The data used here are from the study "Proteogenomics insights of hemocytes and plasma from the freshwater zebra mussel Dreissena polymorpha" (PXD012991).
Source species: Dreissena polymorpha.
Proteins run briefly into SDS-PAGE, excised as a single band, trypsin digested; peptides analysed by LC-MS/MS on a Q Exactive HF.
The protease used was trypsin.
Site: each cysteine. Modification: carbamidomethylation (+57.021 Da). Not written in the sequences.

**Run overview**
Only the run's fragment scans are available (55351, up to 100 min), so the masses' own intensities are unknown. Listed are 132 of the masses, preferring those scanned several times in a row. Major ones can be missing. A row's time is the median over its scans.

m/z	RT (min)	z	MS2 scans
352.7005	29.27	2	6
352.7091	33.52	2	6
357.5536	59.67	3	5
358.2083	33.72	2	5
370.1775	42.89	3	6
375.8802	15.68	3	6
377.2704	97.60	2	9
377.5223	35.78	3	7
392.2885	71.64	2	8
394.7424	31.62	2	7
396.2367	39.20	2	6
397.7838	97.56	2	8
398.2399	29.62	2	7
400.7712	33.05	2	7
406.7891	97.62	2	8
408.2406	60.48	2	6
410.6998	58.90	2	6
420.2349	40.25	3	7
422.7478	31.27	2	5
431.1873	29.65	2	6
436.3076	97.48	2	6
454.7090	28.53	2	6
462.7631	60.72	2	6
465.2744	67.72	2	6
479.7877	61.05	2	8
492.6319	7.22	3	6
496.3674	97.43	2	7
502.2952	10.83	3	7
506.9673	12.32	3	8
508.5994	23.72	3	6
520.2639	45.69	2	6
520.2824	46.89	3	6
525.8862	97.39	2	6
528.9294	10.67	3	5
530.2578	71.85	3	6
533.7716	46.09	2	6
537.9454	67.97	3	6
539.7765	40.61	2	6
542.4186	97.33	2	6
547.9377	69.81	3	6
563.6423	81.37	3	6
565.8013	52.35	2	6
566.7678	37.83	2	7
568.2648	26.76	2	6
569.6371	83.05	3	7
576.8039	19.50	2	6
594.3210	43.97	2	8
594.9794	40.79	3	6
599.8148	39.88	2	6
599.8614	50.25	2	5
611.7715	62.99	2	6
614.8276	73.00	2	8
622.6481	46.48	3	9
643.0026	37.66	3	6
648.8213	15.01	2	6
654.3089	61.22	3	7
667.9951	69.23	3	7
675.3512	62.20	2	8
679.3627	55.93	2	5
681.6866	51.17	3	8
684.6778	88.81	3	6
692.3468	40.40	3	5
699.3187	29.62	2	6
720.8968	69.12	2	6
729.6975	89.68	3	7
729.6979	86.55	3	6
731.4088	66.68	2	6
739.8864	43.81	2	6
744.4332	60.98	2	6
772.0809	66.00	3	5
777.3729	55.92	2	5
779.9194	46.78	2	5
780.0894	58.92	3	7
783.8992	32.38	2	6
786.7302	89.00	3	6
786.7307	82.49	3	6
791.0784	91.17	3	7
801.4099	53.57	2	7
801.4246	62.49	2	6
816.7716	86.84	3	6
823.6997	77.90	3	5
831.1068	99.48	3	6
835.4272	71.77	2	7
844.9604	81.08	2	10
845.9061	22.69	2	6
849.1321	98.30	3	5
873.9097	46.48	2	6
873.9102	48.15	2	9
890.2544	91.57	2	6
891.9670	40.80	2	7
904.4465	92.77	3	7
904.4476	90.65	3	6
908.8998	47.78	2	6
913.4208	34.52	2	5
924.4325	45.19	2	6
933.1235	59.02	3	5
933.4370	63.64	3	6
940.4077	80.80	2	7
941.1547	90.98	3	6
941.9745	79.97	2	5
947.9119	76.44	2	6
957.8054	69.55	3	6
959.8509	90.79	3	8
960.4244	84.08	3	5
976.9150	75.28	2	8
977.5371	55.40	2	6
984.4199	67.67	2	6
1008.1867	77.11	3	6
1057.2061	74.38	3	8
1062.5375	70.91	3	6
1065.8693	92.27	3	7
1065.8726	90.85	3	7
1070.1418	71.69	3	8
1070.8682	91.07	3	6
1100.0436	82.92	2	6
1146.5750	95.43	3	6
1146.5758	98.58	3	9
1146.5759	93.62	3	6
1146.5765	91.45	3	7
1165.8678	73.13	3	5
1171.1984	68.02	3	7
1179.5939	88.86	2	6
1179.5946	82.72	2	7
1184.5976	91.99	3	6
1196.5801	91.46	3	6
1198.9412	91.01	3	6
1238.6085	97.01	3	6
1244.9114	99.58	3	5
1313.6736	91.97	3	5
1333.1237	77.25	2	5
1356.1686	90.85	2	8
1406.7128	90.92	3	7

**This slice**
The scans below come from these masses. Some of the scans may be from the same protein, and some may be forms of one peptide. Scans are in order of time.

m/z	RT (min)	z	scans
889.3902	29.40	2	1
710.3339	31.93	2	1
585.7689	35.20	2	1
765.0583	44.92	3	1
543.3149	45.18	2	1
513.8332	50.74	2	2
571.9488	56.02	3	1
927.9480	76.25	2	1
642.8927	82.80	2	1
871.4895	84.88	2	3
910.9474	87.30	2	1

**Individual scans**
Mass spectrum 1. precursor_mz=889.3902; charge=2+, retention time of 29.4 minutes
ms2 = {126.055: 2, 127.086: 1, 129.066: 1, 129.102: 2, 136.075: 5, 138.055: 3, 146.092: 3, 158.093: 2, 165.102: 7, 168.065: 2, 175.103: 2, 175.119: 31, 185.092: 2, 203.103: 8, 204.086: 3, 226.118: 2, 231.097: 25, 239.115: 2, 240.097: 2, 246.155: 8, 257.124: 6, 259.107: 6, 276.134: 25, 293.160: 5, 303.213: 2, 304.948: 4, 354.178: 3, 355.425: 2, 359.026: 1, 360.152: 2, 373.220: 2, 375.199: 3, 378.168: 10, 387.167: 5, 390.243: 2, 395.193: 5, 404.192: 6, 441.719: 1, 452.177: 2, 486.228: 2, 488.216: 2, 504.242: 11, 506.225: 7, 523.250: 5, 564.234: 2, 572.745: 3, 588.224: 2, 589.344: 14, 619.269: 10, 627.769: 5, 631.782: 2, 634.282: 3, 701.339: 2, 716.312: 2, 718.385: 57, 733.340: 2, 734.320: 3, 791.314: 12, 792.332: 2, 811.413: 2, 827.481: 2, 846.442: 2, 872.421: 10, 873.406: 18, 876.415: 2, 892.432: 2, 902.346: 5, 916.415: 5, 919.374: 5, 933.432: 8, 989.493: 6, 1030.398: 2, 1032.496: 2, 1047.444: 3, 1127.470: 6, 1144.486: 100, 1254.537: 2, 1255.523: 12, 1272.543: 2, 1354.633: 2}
Candidates, best first: {"TEFQQPQQGDDEEAR": "90%"}
Ions assigned:
y10: 1144.486
y1: 175.119
b2: 231.097
int. FQ: 276.134
y7: 791.314
y11-NH3: 1255.523
y4: 504.242
b3: 378.168
y5: 619.269
y2: 246.155
a2: 203.103
b4: 506.225
int. QQ: 257.124
int. FQQ: 404.192
y10-NH3: 1127.470
y8-NH3: 902.346
y11-H2O++: 627.769
y8: 919.374
int. QQP: 354.178
y9: 1047.444
b5: 634.282
y3: 375.199
y10++: 572.745
b4-H2O: 488.216
int. QP: 226.118
y11: 1272.543
y9-NH3: 1030.398
y11-H2O: 1254.537
b3-H2O: 360.152
y1-NH3: 158.093
y4-H2O: 486.228
y10-NH3++: 564.234

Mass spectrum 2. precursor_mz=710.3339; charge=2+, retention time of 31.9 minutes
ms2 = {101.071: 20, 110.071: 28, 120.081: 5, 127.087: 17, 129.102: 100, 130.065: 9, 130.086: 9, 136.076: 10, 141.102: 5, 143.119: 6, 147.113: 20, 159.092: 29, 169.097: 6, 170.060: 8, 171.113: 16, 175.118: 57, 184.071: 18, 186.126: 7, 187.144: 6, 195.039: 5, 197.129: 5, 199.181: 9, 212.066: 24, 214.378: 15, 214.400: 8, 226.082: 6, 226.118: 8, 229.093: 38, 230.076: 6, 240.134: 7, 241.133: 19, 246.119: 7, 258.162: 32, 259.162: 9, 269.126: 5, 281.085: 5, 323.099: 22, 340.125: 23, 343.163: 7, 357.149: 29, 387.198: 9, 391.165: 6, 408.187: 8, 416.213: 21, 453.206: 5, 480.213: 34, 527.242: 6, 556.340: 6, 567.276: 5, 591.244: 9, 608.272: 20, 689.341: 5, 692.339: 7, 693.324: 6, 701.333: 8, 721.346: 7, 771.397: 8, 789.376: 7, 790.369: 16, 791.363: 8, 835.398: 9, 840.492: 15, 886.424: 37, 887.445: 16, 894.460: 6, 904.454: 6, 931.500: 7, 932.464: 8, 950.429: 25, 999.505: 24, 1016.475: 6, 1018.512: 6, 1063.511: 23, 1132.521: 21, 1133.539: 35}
Candidates, best first: {"NNQLDNLQGM(+15.99)EK": "99%"}
Ions assigned:
y1-H2O: 129.102
b2: 229.093
y8-CH4SO: 886.424
y4: 480.213
b3: 357.149
y8: 950.429
b2-NH3: 212.066
y9-CH4SO: 999.505
b3-NH3: 340.125
y9: 1063.511
y4-CH4SO: 416.213
immonium Q: 101.071
y1: 147.113
y5: 608.272
y7: 835.398
y1-NH3: 130.086
y5-NH3: 591.244
y7-CH4SO: 771.397
p-H2O++: 701.333
int. LDN: 343.163
b4-NH3: 453.206

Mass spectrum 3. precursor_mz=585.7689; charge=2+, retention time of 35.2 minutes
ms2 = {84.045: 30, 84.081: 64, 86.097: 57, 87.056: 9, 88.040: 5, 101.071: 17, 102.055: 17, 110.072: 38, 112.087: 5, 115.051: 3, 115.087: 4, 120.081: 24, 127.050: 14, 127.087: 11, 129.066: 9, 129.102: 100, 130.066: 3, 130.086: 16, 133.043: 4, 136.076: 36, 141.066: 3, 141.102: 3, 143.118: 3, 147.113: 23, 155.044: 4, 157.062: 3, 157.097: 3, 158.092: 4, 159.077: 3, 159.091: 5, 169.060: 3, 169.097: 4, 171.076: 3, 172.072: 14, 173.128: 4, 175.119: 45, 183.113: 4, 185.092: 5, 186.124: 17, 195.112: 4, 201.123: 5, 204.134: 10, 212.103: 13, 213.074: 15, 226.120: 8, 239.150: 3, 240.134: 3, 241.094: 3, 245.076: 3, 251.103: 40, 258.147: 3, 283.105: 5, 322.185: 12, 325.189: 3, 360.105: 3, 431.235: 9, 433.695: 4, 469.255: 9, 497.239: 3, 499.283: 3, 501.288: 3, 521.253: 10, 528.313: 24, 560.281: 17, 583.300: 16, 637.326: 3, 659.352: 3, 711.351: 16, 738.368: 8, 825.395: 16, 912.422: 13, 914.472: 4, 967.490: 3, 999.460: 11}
Candidates, best first: {"GNSSNQNFFR": "99%"}
Ions assigned:
y1: 175.119
immonium Q-NH3: 84.045
immonium F: 120.081
immonium Q: 101.071
y6: 825.395
y4: 583.300
y5: 711.351
b2: 172.072
y7: 912.422
y2: 322.185
y8: 999.460
y3: 469.255
immonium N: 87.056
immonium R-NH3: 112.087
b2-NH3: 155.044
y1-NH3: 158.092
b3-H2O: 241.094

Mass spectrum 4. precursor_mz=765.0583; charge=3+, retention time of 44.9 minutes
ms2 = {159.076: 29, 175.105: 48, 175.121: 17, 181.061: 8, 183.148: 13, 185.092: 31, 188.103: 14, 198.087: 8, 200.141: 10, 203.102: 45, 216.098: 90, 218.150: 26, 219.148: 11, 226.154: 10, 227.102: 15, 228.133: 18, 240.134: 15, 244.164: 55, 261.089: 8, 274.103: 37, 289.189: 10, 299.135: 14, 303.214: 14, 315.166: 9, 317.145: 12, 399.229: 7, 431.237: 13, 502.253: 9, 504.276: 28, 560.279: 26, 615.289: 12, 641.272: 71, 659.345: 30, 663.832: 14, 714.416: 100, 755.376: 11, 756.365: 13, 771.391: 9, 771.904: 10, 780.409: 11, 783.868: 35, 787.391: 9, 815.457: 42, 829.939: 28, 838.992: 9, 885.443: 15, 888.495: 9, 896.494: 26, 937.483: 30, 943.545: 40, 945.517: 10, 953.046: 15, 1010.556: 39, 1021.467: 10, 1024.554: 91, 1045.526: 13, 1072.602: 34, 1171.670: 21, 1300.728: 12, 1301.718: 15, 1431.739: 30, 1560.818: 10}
Candidates, best first: {"TTNTSQVQMEVEKTPISQAAK isolated at M+2": "99%"}
Ions assigned:
y7: 714.416
int. TN: 216.098
a2: 175.105
b2: 203.102
y8: 815.457
y9: 943.545
y10: 1072.602
b2-H2O: 185.092
y17++: 937.483
y13: 1431.739
y15++: 829.939
y5: 504.276
y2: 218.150
y11: 1171.670
int. QV: 228.133
b16-H2O++: 885.443
int. TN-CO: 188.103
b3-H2O: 299.135
y12: 1300.728
b3: 317.145
y14++: 780.409
y3: 289.189
y14-NH3++: 771.904
int. SQV: 315.166
y14-H2O++: 771.391
int. ME: 261.089
int. TN-H2O: 198.087
y8-H2O++: 399.229

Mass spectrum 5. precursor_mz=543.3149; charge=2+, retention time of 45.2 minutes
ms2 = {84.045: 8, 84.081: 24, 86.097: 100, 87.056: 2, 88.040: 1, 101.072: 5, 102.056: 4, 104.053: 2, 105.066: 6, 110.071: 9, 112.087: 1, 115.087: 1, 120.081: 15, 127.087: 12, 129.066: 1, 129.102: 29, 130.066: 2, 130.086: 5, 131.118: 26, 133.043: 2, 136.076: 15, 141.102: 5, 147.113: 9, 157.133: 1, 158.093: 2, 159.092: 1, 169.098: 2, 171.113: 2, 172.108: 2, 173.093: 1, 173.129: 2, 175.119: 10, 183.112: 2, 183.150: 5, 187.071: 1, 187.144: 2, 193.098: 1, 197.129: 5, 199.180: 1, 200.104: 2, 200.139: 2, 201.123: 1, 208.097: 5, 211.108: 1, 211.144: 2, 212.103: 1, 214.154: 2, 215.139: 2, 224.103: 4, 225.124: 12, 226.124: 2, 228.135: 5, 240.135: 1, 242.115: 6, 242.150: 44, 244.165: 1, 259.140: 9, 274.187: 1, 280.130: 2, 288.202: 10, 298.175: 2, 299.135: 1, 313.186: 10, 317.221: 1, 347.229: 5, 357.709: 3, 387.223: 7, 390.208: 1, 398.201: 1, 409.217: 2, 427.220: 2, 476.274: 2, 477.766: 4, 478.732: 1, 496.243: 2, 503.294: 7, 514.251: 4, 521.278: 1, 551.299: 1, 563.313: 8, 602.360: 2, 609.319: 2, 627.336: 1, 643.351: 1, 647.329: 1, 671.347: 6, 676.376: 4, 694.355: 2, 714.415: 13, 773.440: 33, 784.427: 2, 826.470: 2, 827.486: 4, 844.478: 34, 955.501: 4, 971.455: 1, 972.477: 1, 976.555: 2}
Candidates, best first: {"LQAPLSESIK": "99%"}
Ions assigned:
immonium L/I: 86.097
b2: 242.150
y8: 844.478
y7: 773.440
y1-H2O: 129.102
immonium K-NH3: 84.081
b2-NH3: 225.124
b3: 313.186
y1: 147.113
immonium E-H2O: 84.045
y7++: 387.223
y1-NH3: 130.086
immonium Q: 101.072
y3: 347.229
int. AP-CO: 141.102
int. PL-CO: 183.150
y9-NH3: 955.501
y9-H2O++: 477.766
immonium E: 102.056
int. PLSES: 514.251
int. LS-CO: 173.129
int. PL: 211.144
int. QA-CO: 172.108
int. PLSE: 427.220
int. LS-H2O: 183.112
int. QA: 200.104
y8-H2O: 826.470
a2: 214.154
y4: 476.274
int. AP: 169.098
int. PLS: 298.175
int. LS: 201.123
int. PLSESI: 627.336

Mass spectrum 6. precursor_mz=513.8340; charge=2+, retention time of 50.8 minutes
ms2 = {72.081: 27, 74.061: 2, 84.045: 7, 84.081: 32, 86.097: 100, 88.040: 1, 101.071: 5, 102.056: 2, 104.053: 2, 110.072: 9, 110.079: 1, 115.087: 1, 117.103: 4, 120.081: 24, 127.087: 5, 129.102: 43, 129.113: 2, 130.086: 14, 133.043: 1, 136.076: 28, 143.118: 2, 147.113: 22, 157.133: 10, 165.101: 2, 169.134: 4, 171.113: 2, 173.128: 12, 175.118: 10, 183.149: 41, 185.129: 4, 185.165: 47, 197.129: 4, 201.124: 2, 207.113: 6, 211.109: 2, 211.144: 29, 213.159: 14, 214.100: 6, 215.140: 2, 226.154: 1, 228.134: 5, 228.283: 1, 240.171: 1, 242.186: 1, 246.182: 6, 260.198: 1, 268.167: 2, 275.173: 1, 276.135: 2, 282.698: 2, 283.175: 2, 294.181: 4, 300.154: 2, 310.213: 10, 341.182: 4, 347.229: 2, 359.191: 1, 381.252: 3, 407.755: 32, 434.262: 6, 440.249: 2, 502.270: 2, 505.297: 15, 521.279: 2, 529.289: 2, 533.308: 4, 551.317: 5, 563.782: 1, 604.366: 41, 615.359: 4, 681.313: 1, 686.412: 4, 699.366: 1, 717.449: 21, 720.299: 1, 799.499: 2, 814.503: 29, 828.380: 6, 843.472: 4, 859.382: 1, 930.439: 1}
Candidates, best first: {"IVPLVASTVK": "99%"}
Ions assigned:
immonium L/I: 86.097
a2: 185.165
y1-H2O: 129.102
y6: 604.366
int. PL-CO: 183.149
immonium K-NH3: 84.081
y8++: 407.755
y8: 814.503
int. PL: 211.144
immonium V: 72.081
y1: 147.113
y7: 717.449
y5: 505.297
y1-NH3: 130.086
b2: 213.159
int. TV-CO: 173.128
b3: 310.213
y2: 246.182
y4: 434.262
int. VP-CO: 169.134
int. VP: 197.129
int. PLVA: 381.252
int. TV: 201.124
int. VA-CO: 143.118
int. VA: 171.113
y3: 347.229
immonium T: 74.061
int. VAST: 359.191

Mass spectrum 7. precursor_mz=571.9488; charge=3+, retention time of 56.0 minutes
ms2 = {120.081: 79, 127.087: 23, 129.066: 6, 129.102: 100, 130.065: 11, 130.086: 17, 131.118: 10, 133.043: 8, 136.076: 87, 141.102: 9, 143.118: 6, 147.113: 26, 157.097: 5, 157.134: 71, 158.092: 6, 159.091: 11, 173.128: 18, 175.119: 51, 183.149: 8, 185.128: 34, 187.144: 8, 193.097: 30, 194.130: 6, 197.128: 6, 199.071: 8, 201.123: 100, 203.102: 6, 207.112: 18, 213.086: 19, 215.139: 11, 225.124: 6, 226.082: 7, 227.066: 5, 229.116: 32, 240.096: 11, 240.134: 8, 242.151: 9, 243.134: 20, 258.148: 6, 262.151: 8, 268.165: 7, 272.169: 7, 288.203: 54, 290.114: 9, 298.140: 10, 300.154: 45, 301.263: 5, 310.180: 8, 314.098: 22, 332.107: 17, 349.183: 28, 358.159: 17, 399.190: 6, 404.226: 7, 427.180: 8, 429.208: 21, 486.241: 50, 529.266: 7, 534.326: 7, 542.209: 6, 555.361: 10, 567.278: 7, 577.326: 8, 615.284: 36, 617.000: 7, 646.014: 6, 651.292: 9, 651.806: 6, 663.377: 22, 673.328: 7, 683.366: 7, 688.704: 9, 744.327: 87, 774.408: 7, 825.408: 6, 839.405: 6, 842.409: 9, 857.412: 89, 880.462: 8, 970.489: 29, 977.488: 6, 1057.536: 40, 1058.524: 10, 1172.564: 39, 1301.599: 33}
Candidates, best first: {"IADIEDSLLEEHSSR": "99%"}
Ions assigned:
b8: 857.412
a2: 157.134
y1: 175.119
y4: 486.241
b3: 300.154
y9: 1057.536
y10: 1172.564
y5: 615.284
b2: 185.128
y11: 1301.599
y8: 970.489
y3: 349.183
int. EDS-H2O: 314.098
y7++: 429.208
int. EDS: 332.107
int. DIE: 358.159
y11++: 651.292
y2: 262.151
y9++: 529.266
y1-NH3: 158.092
b8-H2O: 839.405

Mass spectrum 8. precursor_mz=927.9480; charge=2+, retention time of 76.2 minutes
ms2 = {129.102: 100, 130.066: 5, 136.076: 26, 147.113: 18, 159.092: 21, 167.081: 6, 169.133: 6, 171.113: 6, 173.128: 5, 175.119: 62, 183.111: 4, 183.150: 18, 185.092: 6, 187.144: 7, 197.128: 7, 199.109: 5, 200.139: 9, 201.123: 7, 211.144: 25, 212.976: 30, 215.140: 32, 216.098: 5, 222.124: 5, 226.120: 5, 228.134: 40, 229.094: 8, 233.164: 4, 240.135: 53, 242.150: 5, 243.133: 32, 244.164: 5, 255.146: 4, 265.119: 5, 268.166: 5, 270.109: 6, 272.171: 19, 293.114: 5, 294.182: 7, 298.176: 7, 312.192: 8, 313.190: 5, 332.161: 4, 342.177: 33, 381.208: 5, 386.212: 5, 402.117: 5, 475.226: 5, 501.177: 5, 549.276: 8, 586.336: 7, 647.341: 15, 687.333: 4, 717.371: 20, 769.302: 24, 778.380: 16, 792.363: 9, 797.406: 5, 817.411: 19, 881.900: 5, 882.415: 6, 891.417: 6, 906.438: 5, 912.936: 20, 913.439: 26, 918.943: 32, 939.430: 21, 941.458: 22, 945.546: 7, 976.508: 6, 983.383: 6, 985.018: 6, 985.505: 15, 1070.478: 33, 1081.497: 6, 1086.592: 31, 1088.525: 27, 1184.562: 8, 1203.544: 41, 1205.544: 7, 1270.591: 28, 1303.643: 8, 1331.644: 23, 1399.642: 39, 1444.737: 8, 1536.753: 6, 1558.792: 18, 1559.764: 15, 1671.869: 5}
Candidates, best first: {"INNIESLMFNEYNPR isolated at M+1": "99%"}
Ions assigned:
y1: 175.119
b2: 228.134
y11: 1399.642
y8: 1070.478
b3: 342.177
y10: 1270.591
immonium Y: 136.076
y7: 939.430
y2: 272.171
a2: 200.139
y6: 792.363
y4: 549.276
y3: 386.212
int. SLM: 332.161
y2-NH3: 255.146

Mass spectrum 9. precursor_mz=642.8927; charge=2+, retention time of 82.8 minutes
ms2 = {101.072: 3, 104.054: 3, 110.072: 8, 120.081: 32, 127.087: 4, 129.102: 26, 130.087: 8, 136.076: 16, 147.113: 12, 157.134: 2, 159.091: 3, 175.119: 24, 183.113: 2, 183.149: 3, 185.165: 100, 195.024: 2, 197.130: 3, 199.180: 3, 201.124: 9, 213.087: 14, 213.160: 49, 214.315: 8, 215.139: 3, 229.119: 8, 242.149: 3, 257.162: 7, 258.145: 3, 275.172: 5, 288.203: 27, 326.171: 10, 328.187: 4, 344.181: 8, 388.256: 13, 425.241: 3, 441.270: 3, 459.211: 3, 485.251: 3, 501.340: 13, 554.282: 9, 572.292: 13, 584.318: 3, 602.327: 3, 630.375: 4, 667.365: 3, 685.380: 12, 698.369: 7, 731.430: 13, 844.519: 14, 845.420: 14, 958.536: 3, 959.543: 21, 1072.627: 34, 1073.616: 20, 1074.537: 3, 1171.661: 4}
Candidates, best first: {"IVLDLTELLQK": "99%"}
Ions assigned:
a2: 185.165
b2: 213.160
y9: 1072.627
y1-H2O: 129.102
y8: 959.543
y7: 844.519
y3: 388.256
y6: 731.430
y4: 501.340
y1: 147.113
int. LTE-H2O: 326.171
int. LD-CO: 201.124
int. LD: 229.119
int. LTE: 344.181
y1-NH3: 130.087
y2-H2O: 257.162
y2: 275.172
int. VLD: 328.187
y2-NH3: 258.145
int. DLTE: 459.211
int. LQ: 242.149
immonium Q: 101.072
int. LT: 215.139
b4: 441.270
int. LT-H2O: 197.130

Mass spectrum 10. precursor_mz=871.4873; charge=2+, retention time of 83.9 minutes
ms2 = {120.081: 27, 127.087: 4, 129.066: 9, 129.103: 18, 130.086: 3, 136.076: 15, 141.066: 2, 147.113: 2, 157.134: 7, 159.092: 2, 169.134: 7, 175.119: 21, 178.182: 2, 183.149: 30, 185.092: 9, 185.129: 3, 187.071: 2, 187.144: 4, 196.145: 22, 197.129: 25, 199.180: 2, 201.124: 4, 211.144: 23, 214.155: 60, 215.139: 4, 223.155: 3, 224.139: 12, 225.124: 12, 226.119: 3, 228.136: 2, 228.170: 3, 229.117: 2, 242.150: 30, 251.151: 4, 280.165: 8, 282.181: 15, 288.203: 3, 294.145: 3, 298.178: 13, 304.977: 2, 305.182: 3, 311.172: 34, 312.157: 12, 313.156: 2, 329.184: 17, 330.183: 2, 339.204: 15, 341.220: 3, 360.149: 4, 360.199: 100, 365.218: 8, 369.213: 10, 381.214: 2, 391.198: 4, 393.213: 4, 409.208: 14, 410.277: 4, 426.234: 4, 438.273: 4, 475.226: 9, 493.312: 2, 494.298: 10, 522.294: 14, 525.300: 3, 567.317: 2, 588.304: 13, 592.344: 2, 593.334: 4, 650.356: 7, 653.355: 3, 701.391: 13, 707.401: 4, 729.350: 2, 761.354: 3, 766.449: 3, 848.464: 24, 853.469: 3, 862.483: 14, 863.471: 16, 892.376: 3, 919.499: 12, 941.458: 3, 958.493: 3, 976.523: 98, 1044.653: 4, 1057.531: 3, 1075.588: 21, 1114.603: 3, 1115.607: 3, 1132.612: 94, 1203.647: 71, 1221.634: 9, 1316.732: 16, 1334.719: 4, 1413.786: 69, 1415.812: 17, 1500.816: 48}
Candidates, best first: {"QISPLAGVGAFLLDGQR": "99%"}
Ions assigned:
y3: 360.199
y9: 976.523
y11: 1132.612
y12: 1203.647
y14: 1413.786
a2: 214.155
y15: 1500.816
b3-H2O: 311.172
b2: 242.150
int. PL-CO: 183.149
immonium F: 120.081
y7: 848.464
int. PL: 211.144
y10: 1075.588
y1: 175.119
b3: 329.184
y13: 1316.732
int. PLA: 282.181
int. PLAG: 339.204
b4-NH3: 409.208
b5-NH3: 522.294
p-H2O++: 862.483
y6: 701.391
int. ISP: 298.178
y5: 588.304
y8: 919.499
b3-NH3: 312.157
b2-NH3: 225.124
b2-H2O: 224.139
int. SPLA: 369.213
y4: 475.226
int. SP: 185.092
int. AG: 129.066
int. ISP-H2O: 280.165
b7-NH3: 650.356
int. LA-CO: 157.134
b6-NH3: 593.334
int. PLAGV: 438.273
y14++: 707.401
int. IS: 201.124
b4: 426.234
int. LA: 185.129
int. LAGV: 341.220
y11-H2O isotope: 1115.607
y11-H2O: 1114.603
b8: 766.449
b6-H2O: 592.344
int. AGV: 228.136
int. LD: 229.117

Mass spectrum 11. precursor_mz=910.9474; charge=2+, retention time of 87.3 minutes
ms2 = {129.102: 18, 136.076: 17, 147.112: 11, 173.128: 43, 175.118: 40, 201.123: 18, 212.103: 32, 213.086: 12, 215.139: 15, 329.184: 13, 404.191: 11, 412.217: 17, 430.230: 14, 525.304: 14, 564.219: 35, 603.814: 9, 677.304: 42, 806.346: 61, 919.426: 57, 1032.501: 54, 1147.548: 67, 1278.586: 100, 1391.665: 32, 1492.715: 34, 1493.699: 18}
Candidates, best first: {"SLQTLMDLLEICGGDR": "99%"}
Ions assigned:
y11: 1278.586
y10: 1147.548
y7: 806.346
y8: 919.426
y9: 1032.501
a2: 173.128
y6: 677.304
y1: 175.118
y5: 564.219
y13: 1492.715
y12: 1391.665
b2: 201.123
b4-H2O: 412.217
int. TL: 215.139
b4: 430.230
b5-H2O: 525.304
b3: 329.184
y4: 404.191

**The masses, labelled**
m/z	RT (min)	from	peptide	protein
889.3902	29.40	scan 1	TEFQQPQQGDDEEAR	Serine/threonine-protein kinase 11-interacting protein (A0A9D4CV64)
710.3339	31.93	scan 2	NNQLDNLQGM(+15.99)EK	Serine/threonine-protein kinase 11-interacting protein (A0A9D4CV64)
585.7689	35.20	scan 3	GNSSNQNFFR	General vesicular transport factor p115 (A0A9D4M7N3)
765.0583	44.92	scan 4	TTNTSQVQMEVEKTPISQAAK isolated at M+2	Serine/threonine-protein kinase 11-interacting protein (A0A9D4CV64)
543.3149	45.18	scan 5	LQAPLSESIK	Serine/threonine-protein kinase 11-interacting protein (A0A9D4CV64)
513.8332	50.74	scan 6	IVPLVASTVK	Serine/threonine-protein kinase 11-interacting protein (A0A9D4CV64)
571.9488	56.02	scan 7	IADIEDSLLEEHSSR	Serine/threonine-protein kinase 11-interacting protein (A0A9D4CV64)
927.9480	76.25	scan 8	INNIESLMFNEYNPR isolated at M+1	Serine/threonine-protein kinase 11-interacting protein (A0A9D4CV64)
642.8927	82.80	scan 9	IVLDLTELLQK	Serine/threonine-protein kinase 11-interacting protein (A0A9D4CV64)
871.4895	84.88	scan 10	QISPLAGVGAFLLDGQR	Serine/threonine-protein kinase 11-interacting protein (A0A9D4CV64)
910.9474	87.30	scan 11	SLQTLMDLLEICGGDR	Serine/threonine-protein kinase 11-interacting protein (A0A9D4CV64)

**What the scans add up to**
- Scans 1, 2, 4, 5, 6, 7, 8, 9, 10 and 11: 10 peptides of Serine/threonine-protein kinase 11-interacting protein (DPMN_056836, A0A9D4CV64). These scans cover residues 6-16, 141-156, 240-251, 303-319, 380-394, 488-508, 569-578, 763-777, 1524-1533 and 1545-1559 of its 1618 residues.